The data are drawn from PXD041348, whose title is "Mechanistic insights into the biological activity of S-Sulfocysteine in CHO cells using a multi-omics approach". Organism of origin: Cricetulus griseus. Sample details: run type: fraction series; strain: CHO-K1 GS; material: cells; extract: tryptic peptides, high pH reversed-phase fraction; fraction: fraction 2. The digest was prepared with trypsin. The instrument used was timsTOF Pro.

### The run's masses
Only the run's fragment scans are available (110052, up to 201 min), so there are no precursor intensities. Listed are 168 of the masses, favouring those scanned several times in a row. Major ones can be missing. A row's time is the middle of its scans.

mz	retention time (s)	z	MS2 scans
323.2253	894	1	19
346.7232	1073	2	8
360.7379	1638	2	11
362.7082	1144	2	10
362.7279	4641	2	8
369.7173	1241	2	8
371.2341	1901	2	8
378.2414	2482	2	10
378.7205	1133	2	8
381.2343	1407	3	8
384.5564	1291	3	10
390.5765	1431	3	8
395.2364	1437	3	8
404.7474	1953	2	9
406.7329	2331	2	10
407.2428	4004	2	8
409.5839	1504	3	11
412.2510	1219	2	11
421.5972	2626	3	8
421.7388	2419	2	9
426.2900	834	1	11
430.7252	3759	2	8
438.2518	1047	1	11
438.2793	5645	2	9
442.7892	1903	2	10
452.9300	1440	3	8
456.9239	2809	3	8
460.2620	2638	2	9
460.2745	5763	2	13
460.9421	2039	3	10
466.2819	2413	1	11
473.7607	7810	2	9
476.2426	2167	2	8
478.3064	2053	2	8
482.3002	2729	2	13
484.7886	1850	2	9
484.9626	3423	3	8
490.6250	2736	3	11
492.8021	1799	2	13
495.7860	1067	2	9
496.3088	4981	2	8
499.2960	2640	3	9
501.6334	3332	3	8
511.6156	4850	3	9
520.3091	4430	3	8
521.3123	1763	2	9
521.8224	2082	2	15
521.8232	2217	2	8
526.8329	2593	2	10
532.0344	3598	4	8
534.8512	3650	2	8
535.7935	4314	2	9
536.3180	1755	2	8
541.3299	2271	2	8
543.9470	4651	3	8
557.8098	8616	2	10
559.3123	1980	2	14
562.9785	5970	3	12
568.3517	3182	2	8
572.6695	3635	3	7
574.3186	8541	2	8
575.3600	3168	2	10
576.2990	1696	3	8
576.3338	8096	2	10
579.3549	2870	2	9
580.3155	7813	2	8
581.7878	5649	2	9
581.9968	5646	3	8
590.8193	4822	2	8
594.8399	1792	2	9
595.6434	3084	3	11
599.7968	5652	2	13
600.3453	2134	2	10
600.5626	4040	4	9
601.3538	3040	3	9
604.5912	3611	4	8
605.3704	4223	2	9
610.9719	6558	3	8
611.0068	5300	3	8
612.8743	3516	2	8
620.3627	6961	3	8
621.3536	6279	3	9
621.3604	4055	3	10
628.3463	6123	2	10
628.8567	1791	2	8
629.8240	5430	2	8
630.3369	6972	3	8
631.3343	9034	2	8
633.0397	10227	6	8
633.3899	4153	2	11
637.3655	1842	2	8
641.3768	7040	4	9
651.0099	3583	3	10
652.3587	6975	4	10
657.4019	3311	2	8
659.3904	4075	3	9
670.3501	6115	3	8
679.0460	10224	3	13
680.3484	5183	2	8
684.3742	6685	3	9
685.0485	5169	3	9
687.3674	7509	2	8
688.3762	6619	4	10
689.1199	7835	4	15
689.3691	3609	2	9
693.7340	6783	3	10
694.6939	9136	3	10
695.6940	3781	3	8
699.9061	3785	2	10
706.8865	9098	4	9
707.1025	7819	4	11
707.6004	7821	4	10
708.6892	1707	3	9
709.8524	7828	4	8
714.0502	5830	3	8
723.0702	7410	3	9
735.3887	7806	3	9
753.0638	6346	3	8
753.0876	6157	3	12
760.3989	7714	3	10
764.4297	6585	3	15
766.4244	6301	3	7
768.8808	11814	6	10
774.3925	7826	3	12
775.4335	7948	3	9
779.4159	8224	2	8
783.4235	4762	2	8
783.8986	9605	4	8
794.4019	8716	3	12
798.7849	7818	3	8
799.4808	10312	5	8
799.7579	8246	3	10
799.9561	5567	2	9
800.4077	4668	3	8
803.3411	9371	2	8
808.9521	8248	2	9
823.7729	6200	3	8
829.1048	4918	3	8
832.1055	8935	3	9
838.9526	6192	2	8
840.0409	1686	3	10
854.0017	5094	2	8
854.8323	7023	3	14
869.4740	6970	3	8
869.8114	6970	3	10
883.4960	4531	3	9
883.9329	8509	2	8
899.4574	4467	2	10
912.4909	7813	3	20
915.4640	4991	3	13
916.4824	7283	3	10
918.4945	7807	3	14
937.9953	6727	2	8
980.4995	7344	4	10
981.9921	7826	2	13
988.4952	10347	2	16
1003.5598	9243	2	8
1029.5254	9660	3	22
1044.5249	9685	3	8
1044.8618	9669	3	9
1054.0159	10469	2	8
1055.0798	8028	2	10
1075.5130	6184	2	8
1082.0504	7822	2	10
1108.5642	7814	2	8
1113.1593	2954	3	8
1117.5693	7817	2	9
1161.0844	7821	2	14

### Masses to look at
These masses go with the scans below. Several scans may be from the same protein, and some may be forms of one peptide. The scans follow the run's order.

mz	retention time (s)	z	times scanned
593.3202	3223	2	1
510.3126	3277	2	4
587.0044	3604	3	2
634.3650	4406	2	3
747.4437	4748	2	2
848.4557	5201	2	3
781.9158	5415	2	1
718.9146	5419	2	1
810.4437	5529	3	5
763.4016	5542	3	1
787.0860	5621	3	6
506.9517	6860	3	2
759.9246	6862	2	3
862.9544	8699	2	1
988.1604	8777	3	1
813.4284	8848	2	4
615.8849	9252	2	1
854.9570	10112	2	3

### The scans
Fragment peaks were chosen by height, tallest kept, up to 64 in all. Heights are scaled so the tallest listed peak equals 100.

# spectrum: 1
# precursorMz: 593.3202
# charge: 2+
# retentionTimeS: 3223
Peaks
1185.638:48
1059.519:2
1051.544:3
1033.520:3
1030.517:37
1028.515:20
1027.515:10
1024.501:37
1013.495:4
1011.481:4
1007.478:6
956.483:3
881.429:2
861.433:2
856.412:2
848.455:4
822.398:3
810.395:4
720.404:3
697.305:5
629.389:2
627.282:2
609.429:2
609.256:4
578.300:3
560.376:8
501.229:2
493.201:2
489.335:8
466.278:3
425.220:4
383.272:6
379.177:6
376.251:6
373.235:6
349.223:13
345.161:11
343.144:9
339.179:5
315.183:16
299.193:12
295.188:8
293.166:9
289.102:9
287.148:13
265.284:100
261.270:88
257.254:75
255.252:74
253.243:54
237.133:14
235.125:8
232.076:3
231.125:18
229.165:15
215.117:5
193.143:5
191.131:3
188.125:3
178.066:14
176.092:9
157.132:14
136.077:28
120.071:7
Identified fragments: y5 at 697.305, y6 at 810.395, b1 at 376.251, b2 at 489.335, b3 at 560.376, b4 at 720.404, b5 at 848.455, y4-17 at 609.256, precursor at 1185.638, Imm-Y at 136.077
Best match: [TMTpro]-AIAC[Carbamidomethyl]QYR [65%]
From: Trifunctional enzyme subunit alpha, mitochondrial (Hadha, G3GXQ3), if the peptide is right

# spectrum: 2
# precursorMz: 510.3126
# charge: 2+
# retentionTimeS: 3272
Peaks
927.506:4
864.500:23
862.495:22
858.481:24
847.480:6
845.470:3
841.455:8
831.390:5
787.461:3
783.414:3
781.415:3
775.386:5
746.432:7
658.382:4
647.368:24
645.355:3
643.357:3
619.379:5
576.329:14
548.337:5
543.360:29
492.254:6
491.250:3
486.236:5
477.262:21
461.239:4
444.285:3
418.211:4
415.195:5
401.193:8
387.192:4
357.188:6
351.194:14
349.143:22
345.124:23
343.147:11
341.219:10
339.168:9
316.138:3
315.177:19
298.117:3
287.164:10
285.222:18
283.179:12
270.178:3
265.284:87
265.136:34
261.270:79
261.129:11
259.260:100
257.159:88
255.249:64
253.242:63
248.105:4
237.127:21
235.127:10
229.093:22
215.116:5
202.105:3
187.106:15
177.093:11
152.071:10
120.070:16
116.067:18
Identified fragments: y4 at 444.285, y5 at 543.360, y6 at 658.382, b2 at 477.262, b3 at 576.329, b4 at 647.368, b5 at 746.432, y2-17 at 257.159, a3 at 548.337
Best match: [TMTpro]-GDVAVVR [98%]
From: Trifunctional enzyme subunit alpha, mitochondrial (Hadha, G3GXQ3)

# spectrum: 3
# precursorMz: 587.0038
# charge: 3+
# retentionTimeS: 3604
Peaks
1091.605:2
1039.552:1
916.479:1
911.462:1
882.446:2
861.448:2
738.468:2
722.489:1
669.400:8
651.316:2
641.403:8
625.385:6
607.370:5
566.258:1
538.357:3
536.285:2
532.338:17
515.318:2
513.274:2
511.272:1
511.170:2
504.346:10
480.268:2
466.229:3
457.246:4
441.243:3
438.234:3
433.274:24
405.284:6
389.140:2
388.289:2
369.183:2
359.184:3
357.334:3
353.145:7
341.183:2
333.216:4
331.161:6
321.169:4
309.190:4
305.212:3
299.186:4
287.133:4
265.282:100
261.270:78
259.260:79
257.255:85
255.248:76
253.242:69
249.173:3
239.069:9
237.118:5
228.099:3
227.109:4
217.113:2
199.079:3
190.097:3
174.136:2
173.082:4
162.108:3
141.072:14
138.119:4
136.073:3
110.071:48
Identified fragments: y2 at 538.357, y3 at 625.385, y4 at 738.468, b1 at 433.274, b2 at 532.338, b3 at 669.400, b5(2+) at 441.243, b7(2+) at 511.272, y3-18 at 607.370, b2-17 at 515.318, a2 at 504.346, a3 at 641.403, Imm-H at 110.071, cleaved tag at 305.212
Best match: [TMTpro]-QVHPDT[Dehydrated]GISSK[TMTpro] [70%]
From: Histone H2B (I79_008696, G3HDT0), if the peptide is right

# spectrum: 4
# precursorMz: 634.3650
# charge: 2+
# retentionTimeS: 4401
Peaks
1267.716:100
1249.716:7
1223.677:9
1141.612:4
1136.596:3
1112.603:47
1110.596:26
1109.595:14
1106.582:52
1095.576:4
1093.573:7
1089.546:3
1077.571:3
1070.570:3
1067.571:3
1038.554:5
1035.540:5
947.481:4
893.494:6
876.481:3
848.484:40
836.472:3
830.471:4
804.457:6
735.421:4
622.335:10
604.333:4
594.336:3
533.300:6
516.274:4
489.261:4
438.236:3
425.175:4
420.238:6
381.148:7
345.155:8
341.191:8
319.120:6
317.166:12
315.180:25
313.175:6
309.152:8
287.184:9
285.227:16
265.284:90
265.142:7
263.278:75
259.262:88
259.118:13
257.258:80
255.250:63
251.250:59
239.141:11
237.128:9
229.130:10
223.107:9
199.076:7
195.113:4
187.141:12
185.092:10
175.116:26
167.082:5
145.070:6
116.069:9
Identified fragments: y1 at 175.116, y5 at 533.300, y8 at 848.484, b1 at 420.238, b3 at 622.335, b4 at 735.421, b5 at 836.472, b6 at 893.494, y5-17 at 516.274, y6-17(2+) at 315.180, y8-18 at 830.471, b3-18 at 604.333, a3 at 594.336, precursor at 1267.716
Best match: [TMTpro]-DTTLTGLSR [90%]
From: Trifunctional enzyme subunit alpha, mitochondrial (Hadha, G3GXQ3)

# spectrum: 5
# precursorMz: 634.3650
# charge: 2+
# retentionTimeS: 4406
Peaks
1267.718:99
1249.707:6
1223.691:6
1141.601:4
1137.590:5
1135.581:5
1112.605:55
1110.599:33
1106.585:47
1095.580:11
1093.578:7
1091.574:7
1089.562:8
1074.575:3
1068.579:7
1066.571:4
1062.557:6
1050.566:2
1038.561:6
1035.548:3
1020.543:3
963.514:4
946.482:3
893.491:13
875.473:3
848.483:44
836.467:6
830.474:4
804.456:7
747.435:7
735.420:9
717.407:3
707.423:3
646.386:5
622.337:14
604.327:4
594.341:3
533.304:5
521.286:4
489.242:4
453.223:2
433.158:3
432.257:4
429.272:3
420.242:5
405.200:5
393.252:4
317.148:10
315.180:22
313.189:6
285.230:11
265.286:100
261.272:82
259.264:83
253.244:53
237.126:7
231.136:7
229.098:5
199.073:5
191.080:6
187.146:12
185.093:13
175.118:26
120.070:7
The same precursor as scan 4 and at about the same time. Shared peaks include scan 4's b1, b3, b4, b5, b6, y1, y5 and y8.
Identified fragments: y1 at 175.118, y4 at 432.257, y5 at 533.304, y6 at 646.386, y7 at 747.435, y8 at 848.483, b1 at 420.242, b2 at 521.286, b3 at 622.337, b4 at 735.420, b5 at 836.467, b6 at 893.491, y6-17(2+) at 315.180, y8-18 at 830.474, b3-18 at 604.327, b4-18 at 717.407, b6-18 at 875.473, a3 at 594.341, a4 at 707.423, precursor at 1267.718
Best match: [TMTpro]-DTTLTGLSR [99%]
From: Trifunctional enzyme subunit alpha, mitochondrial (Hadha, G3GXQ3)

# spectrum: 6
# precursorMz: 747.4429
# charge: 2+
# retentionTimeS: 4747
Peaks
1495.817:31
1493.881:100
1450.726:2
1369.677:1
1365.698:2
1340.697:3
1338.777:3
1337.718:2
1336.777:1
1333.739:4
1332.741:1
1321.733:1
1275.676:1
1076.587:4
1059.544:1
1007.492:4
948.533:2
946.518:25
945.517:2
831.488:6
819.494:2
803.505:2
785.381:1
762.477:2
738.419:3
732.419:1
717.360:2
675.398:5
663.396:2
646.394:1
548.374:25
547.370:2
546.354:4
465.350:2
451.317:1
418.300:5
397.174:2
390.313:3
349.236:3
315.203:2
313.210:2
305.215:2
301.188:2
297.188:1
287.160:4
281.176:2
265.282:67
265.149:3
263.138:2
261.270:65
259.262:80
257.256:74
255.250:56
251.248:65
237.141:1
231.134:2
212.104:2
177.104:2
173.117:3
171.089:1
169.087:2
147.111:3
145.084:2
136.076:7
Identified fragments: y1 at 451.317, y2 at 548.374, y3 at 663.396, y4 at 762.477, y5 at 819.494, y6 at 948.533, y7 at 1076.587, b1 at 418.300, b2 at 546.354, b3 at 675.398, b4 at 732.419, b5 at 831.488, b6 at 946.518, y7-17 at 1059.544, precursor at 1493.881, cleaved tag at 305.215
Best match: [TMTpro]-LQEGVDPK[TMTpro] [90%]
From: Trifunctional enzyme subunit alpha, mitochondrial (Hadha, G3GXQ3)

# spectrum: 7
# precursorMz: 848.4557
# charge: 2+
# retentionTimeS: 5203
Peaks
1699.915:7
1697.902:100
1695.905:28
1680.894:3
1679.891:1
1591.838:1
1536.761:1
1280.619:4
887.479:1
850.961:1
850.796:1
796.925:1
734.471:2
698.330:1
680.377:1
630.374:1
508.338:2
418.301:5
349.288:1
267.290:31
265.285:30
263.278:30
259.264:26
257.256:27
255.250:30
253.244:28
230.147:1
Identified fragments: y4 at 734.471, b3 at 698.330, precursor at 1695.905
Best match: [TMTpro]-YDDTYPSVK[TMTpro] [55%]
From: Coatomer subunit zeta (Copz1, A0A8C2QH73), if the peptide is right

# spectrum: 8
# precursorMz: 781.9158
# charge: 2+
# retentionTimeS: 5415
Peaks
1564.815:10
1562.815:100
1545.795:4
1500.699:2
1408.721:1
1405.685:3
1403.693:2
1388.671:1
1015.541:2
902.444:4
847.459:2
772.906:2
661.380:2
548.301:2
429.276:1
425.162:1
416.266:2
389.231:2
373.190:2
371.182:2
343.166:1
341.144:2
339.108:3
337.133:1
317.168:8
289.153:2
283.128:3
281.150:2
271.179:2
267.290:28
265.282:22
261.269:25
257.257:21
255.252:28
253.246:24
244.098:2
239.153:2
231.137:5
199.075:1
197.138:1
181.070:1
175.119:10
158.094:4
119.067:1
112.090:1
Identified fragments: y1 at 175.119, y3 at 416.266, y7 at 902.444, y8 at 1015.541, b2 at 548.301, b3 at 661.380, b4 at 847.459, y1-17 at 158.094, y2-17 at 271.179, precursor-18(2+) at 772.906, precursor at 1562.815
Best match: [TMTpro]-NEIWANDQIR [75%]
From: Trifunctional enzyme subunit alpha, mitochondrial (Hadha, G3GXQ3), if the peptide is right

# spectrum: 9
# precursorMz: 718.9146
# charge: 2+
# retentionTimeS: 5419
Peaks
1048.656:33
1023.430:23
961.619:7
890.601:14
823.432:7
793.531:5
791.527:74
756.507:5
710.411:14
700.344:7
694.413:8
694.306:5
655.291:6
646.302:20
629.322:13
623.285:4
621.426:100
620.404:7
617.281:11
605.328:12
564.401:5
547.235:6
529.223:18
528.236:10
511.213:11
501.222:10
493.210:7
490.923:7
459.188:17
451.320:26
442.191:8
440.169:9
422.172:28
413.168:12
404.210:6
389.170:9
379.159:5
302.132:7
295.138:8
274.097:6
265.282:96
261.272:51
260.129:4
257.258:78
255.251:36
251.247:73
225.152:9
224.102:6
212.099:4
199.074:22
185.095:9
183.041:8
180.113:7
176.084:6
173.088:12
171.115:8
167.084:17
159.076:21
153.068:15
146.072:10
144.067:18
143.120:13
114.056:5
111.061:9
Identified fragments: y1 at 451.320, y2 at 564.401, y3 at 621.426, y5 at 791.527, y6 at 890.601, y7 at 961.619, y8 at 1048.656, b4 at 389.170, b6 at 547.235, b7 at 646.302, b2-18 at 199.074, b6-18 at 529.223, precursor-17(2+) at 710.411
Best match: DTTASAVAVGLK[TMTpro] [99%]
From: Trifunctional enzyme subunit alpha, mitochondrial (Hadha, G3GXQ3)

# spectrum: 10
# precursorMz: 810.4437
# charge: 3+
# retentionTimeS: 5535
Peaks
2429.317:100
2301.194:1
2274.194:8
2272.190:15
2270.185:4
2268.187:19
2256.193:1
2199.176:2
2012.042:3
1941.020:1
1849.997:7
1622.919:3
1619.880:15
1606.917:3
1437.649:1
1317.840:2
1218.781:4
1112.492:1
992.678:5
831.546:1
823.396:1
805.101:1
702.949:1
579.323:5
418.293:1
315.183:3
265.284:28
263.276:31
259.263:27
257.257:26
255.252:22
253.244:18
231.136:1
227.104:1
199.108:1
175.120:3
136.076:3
Identified fragments: y1 at 175.120, y4 at 579.323, y6 at 823.396, y9 at 1112.492, y12 at 1437.649, y14 at 1941.020, y15 at 2012.042, b1 at 418.293, b4 at 992.678, b6 at 1218.781, b7 at 1317.840, b8(2+) at 702.949, b10 at 1606.917, precursor at 2429.317, Imm-Y at 136.076
Best match: [TMTpro]-LAAK[TMTpro]PEVSSDEDIQYR [90%]
From: Trifunctional enzyme subunit alpha, mitochondrial (Hadha, G3GXQ3)

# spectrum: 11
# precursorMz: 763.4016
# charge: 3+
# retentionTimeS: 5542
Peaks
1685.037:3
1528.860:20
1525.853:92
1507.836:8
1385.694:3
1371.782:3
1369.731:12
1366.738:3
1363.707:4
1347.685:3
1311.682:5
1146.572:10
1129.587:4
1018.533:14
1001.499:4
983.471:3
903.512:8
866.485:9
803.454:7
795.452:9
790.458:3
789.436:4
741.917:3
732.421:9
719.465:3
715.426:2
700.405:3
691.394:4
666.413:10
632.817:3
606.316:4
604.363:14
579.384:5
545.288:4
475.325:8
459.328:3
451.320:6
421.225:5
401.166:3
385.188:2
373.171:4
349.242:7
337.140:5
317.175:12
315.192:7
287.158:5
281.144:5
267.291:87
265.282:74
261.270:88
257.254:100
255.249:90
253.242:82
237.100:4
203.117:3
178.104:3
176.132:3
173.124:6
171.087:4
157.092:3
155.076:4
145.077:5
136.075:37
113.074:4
Identified fragments: y1 at 451.320, y2 at 579.384, y3 at 666.413, y4 at 795.452, y5 at 866.485, b2 at 475.325, b3 at 604.363, b4 at 732.421, b5 at 789.436, b9 at 1146.572, b7-17 at 1001.499, Imm-Y at 136.075
Best match: [TMTpro]-GLEQGNDAGYLAESQK[TMTpro] [90%]
From: Trifunctional enzyme subunit alpha, mitochondrial (Hadha, G3GXQ3)

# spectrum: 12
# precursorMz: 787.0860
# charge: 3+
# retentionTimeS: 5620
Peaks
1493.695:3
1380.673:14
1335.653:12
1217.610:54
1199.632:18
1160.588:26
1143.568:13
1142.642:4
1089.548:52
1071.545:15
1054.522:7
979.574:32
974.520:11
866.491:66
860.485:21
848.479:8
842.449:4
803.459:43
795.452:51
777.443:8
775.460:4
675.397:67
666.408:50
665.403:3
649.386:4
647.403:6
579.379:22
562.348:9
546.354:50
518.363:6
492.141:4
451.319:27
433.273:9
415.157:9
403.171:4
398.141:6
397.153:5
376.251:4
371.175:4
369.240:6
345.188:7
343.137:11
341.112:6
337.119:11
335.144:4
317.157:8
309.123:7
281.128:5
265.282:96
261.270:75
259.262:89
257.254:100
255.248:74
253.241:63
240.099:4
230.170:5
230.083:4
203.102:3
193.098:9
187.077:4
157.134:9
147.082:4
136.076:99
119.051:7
Relative to scan 11, this peptide measures about 71.05 Da heavier. Shared peaks include scan 11's y1, y2, y3, y4 and y5. Shifted by that mass: that scan's b4 to 803.459 (b5 here), b5 to 860.485 (b6 here), b9 to 1217.610 (b10 here).
Identified fragments: y1 at 451.319, y2 at 579.379, y3 at 666.408, y4 at 795.452, y5 at 866.491, y6 at 979.574, y7 at 1142.642, b1 at 376.251, b2 at 433.273, b3 at 546.354, b4 at 675.397, b5 at 803.459, b6 at 860.485, b7 at 974.520, b8 at 1089.548, b9 at 1160.588, b10 at 1217.610, b11 at 1380.673, y2-17 at 562.348, y3-17 at 649.386, y4-18 at 777.443, y5-18 at 848.479, b8-18 at 1071.545, b9-17 at 1143.568, a3 at 518.363, a4 at 647.403, a5 at 775.460, int QGND at 415.157, Imm-Y at 136.076
Best match: [TMTpro]-AGLEQGNDAGYLAESQK[TMTpro] [99%]
From: Trifunctional enzyme subunit alpha, mitochondrial (Hadha, G3GXQ3)

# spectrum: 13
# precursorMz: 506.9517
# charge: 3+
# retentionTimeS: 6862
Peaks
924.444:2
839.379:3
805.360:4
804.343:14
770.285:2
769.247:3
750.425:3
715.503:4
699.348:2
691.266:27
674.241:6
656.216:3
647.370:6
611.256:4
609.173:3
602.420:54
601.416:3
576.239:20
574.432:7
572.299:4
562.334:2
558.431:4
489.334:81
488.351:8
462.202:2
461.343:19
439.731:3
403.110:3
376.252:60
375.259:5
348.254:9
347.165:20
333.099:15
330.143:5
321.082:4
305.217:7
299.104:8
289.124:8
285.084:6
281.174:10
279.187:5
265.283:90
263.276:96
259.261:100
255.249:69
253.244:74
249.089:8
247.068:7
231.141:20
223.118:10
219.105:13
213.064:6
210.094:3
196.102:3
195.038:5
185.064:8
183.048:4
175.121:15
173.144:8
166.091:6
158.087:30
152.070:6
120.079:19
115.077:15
Identified fragments: y1 at 175.121, y3 at 347.165, y4 at 462.202, y5 at 576.239, y6 at 691.266, y7 at 804.343, y10(2+) at 572.299, b1 at 376.252, b2 at 489.334, b3 at 602.420, b4 at 715.503, y3-17 at 330.143, y6-17 at 674.241, a1 at 348.254, a2 at 461.343, a3 at 574.432, cleaved tag at 305.217
Best match: [TMTpro]-AILILDNDGDR [99%]
From: Coatomer subunit zeta (Copz1, A0A8C2QH73)

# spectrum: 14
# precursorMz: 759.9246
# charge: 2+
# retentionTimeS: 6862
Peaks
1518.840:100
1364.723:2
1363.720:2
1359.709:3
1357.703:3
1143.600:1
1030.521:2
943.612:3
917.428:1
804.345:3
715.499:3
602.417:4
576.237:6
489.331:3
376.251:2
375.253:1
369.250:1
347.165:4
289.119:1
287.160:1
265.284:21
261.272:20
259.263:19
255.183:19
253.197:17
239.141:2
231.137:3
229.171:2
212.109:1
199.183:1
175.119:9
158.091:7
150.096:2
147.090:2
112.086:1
Same neutral mass as scan 13, in a different charge state and at about the same time. Recurring here: scan 13's b1, b2, b3, b4, y1, y3, y5 and y7.
Identified fragments: y1 at 175.119, y3 at 347.165, y5 at 576.237, y7 at 804.345, y8 at 917.428, y9 at 1030.521, y10 at 1143.600, b1 at 376.251, b2 at 489.331, b3 at 602.417, b4 at 715.499, b6 at 943.612, y1-17 at 158.091, precursor at 1518.840, Imm-R-17 at 112.086
Best match: [TMTpro]-AILILDNDGDR [99%]
From: Coatomer subunit zeta (Copz1, A0A8C2QH73)

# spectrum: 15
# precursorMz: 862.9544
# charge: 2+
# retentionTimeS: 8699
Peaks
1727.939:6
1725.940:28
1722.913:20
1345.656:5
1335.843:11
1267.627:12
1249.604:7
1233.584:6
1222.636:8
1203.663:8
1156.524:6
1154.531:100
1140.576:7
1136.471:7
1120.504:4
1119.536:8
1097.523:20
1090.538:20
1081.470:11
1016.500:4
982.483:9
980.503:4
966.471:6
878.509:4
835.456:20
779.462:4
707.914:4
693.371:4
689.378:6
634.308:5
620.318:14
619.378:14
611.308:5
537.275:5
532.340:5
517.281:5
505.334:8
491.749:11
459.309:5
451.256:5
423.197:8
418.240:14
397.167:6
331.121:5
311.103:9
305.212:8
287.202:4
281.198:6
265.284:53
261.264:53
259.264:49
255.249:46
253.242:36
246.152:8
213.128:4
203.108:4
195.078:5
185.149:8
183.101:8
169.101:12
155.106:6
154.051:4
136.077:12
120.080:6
Identified fragments: b2 at 505.334, b3 at 619.378, b5 at 835.456, b6 at 982.483, b7 at 1097.523, b8 at 1154.531, b9 at 1267.627, b4-17 at 689.378, b8-64 at 1090.538, b9-18 at 1249.604
Best match: [TMTpro]-SLNSEM[Oxidation]DGILVNL [99%]
From: Trifunctional enzyme subunit alpha, mitochondrial (Hadha, G3GXQ3)

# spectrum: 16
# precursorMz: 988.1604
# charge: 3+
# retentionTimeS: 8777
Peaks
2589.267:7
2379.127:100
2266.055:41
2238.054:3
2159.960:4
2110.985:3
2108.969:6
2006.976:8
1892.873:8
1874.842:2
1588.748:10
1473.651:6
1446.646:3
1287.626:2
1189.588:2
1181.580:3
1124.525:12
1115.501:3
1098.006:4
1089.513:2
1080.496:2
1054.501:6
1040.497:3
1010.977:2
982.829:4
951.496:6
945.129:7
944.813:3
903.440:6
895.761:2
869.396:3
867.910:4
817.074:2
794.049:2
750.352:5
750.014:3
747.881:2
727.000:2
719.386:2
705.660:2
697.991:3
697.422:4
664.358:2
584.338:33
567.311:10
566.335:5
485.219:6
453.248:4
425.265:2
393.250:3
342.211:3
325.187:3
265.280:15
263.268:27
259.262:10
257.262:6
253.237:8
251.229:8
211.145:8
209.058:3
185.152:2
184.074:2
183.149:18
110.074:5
Identified fragments: y5 at 584.338, y6 at 697.422, b4 at 719.386, b6 at 951.496, b12(2+) at 867.910, b13(2+) at 903.440, b14 at 1892.873, b16(2+) at 1054.501, b17(2+) at 1098.006, b18 at 2266.055, b19 at 2379.127, b21 at 2589.267, y5-17 at 567.311, b14-18 at 1874.842, b17-17(2+) at 1089.513, b18-18(2+) at 1124.525, a18 at 2238.054, int LP-28 at 183.149, int LP at 211.145, int PIN at 325.187, int PINQ at 453.248, Imm-H at 110.074
Best match: [TMTpro]-EVEGMTPEHC[Carbamidomethyl]IFASNTSALPINQI [90%]
From: Trifunctional enzyme subunit alpha, mitochondrial (Hadha, G3GXQ3)

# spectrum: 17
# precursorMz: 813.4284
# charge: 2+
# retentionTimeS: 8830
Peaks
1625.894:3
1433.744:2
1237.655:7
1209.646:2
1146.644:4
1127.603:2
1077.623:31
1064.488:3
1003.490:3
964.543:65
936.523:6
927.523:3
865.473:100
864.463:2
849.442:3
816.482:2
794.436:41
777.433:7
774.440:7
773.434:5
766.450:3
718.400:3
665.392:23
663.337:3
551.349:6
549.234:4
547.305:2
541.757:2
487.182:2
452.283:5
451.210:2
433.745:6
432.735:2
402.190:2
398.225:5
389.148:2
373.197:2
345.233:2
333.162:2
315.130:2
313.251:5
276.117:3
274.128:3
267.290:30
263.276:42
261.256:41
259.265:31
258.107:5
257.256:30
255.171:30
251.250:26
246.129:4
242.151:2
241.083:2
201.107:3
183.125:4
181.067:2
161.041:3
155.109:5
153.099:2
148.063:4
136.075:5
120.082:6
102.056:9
Identified fragments: y1 at 148.063, y2 at 276.117, y4 at 549.234, b1 at 452.283, b2 at 551.349, b3 at 665.392, b4 at 794.436, b5 at 865.473, b6 at 964.543, b7 at 1077.623, b8 at 1237.655, y2-18 at 258.107, int LQ at 242.151, int NEA at 315.130, Imm-E at 102.056, Imm-F at 120.082
Best match: [TMTpro]-FVNEAVLC[Carbamidomethyl]LQE [99%]
From: Trifunctional enzyme subunit alpha, mitochondrial (Hadha, G3GXQ3)

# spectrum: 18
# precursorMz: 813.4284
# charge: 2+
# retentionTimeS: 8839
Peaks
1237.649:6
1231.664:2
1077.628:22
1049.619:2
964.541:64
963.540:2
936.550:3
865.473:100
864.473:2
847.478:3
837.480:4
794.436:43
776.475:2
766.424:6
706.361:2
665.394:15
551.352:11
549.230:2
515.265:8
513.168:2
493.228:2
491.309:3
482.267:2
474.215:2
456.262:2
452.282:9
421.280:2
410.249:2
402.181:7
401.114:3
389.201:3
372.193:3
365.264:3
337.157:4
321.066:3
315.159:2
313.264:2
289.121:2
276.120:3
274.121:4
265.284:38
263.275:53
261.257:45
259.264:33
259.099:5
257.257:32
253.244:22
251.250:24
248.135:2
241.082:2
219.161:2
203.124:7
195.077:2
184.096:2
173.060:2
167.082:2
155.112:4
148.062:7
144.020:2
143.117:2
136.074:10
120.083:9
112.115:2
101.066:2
The same precursor as scan 17 and at about the same time. Shared peaks include scan 17's b4, b5, b6, b7, b8, y1, y2 and y4.
Identified fragments: y1 at 148.062, y2 at 276.120, y3 at 389.201, y4 at 549.230, b1 at 452.282, b2 at 551.352, b3 at 665.394, b4 at 794.436, b5 at 865.473, b6 at 964.541, b7 at 1077.628, b8 at 1237.649, a5 at 837.480, a6 at 936.550, int LC[Carbamidomethyl] at 274.121, int C[Carbamidomethyl]LQ at 402.181, int LC[Carbamidomethyl]LQ at 515.265, Imm-F at 120.083
Best match: [TMTpro]-FVNEAVLC[Carbamidomethyl]LQE [99%]
From: Trifunctional enzyme subunit alpha, mitochondrial (Hadha, G3GXQ3)

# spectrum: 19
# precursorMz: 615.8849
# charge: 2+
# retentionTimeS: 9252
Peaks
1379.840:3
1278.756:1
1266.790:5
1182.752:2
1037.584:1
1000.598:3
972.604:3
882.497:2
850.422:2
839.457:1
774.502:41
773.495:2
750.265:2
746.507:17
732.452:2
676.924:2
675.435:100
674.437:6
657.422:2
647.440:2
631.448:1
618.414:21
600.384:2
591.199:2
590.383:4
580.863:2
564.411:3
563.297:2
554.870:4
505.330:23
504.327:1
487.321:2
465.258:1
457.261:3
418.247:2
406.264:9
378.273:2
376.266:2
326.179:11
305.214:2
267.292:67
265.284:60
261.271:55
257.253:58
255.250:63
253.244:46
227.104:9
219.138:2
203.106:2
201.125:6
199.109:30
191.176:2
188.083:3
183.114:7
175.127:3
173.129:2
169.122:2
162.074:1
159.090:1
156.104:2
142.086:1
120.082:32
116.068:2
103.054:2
Identified fragments: y4 at 457.261, b1 at 406.264, b2 at 505.330, b3 at 618.414, b4 at 675.435, b5 at 774.502, b7 at 1000.598, b2-18 at 487.321, b4-18 at 657.422, a4 at 647.440, a5 at 746.507, a7 at 972.604, cleaved tag at 305.214
Best match: [TMTpro]-TVLGVPEVL [98%]
From: Trifunctional enzyme subunit alpha, mitochondrial (Hadha, G3GXQ3)

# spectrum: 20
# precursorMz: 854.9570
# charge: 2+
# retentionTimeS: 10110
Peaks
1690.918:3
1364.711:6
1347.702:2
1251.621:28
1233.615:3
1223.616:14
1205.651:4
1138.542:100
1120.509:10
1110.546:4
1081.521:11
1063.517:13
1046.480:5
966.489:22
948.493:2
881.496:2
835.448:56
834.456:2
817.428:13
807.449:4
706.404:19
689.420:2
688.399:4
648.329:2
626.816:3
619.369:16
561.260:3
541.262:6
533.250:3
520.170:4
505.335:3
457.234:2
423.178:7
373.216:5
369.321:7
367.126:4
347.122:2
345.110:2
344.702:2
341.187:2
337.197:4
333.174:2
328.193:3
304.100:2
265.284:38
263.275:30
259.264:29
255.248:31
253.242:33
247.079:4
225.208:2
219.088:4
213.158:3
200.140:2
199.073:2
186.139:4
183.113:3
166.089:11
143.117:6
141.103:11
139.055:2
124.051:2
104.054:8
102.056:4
Against scan 15, this peptide measures about 15.99 Da lighter. Shared peaks include scan 15's b2, b3 and b5. Moved by the same mass: that scan's b6 to 966.489, b7 to 1081.521, b8 to 1138.542, b9 to 1251.621.
Identified fragments: b2 at 505.335, b3 at 619.369, b4 at 706.404, b5 at 835.448, b6 at 966.489, b7 at 1081.521, b8 at 1138.542, b9 at 1251.621, b10 at 1364.711, y3-17 at 328.193, b4-18 at 688.399, b5-18 at 817.428, b6-18 at 948.493, b7-18 at 1063.517, b8-18 at 1120.509, b9-18 at 1233.615, b10-17 at 1347.702, a5 at 807.449, a8 at 1110.546, int LV at 213.158, Imm-E at 102.056, Imm-M at 104.054
Best match: [TMTpro]-SLNSEMDGILVNL [99%]
From: Trifunctional enzyme subunit alpha, mitochondrial (Hadha, G3GXQ3)

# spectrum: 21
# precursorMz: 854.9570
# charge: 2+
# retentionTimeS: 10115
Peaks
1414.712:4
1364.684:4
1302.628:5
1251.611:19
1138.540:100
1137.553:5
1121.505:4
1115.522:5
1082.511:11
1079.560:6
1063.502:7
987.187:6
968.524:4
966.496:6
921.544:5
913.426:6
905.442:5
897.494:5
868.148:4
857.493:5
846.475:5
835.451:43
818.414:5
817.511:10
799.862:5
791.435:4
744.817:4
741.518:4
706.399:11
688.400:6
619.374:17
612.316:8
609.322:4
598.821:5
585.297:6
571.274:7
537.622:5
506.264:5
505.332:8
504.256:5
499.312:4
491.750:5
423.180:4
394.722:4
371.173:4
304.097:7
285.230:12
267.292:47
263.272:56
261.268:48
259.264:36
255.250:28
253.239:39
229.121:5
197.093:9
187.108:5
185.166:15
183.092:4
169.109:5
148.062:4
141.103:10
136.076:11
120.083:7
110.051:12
Same precursor as scan 20 and at about the same time. Shared peaks include scan 20's b2, b3, b4, b5, b6, b8, b9 and b10.
Identified fragments: b2 at 505.332, b3 at 619.374, b4 at 706.399, b5 at 835.451, b6 at 966.496, b8 at 1138.540, b9 at 1251.611, b10 at 1364.684, y2-17 at 229.121, b4-18 at 688.400, b5-17 at 818.414, b7-18 at 1063.502, b8-17 at 1121.505, int MDG at 304.097
Best match: [TMTpro]-SLNSEMDGILVNL [99%]
From: Trifunctional enzyme subunit alpha, mitochondrial (Hadha, G3GXQ3)

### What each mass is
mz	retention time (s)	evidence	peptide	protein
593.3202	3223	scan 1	[TMTpro]-AIAC[Carbamidomethyl]QYR (uncertain)	Hadha, if the peptide is right
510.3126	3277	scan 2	[TMTpro]-GDVAVVR	Hadha
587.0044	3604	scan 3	[TMTpro]-QVHPDT[Dehydrated]GISSK[TMTpro] (uncertain)	Histone H2B (G3HDT0), if the peptide is right
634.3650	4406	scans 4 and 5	[TMTpro]-DTTLTGLSR	Hadha
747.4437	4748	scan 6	[TMTpro]-LQEGVDPK[TMTpro]	Hadha
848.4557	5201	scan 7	[TMTpro]-YDDTYPSVK[TMTpro] (uncertain)	Copz1, if the peptide is right
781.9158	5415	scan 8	[TMTpro]-NEIWANDQIR (uncertain)	Hadha, if the peptide is right
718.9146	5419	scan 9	DTTASAVAVGLK[TMTpro]	Hadha
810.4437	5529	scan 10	[TMTpro]-LAAK[TMTpro]PEVSSDEDIQYR	Hadha
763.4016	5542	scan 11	[TMTpro]-GLEQGNDAGYLAESQK[TMTpro]	Hadha
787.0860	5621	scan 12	[TMTpro]-AGLEQGNDAGYLAESQK[TMTpro]	Hadha
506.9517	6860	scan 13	[TMTpro]-AILILDNDGDR	Copz1
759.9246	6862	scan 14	[TMTpro]-AILILDNDGDR	Copz1
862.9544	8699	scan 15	[TMTpro]-SLNSEM[Oxidation]DGILVNL	Hadha
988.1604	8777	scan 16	[TMTpro]-EVEGMTPEHC[Carbamidomethyl]IFASNTSALPINQI	Hadha
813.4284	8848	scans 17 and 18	[TMTpro]-FVNEAVLC[Carbamidomethyl]LQE	Hadha
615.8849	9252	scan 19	[TMTpro]-TVLGVPEVL	Hadha
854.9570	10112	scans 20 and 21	[TMTpro]-SLNSEMDGILVNL	Hadha

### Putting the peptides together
- Scans 2, 4, 5, 6, 9, 10, 11, 12, 15, 16, 17, 18, 19, 20 and 21: 11 peptides of Trifunctional enzyme subunit alpha, mitochondrial (Hadha, G3GXQ3). These scans cover residues 47-53, 167-175, 310-326, 391-399, 461-484, 520-531, 562-569, 647-659, 661-676 and 681-691 of its 763 residues. Scans 1 and 8 may belong here too.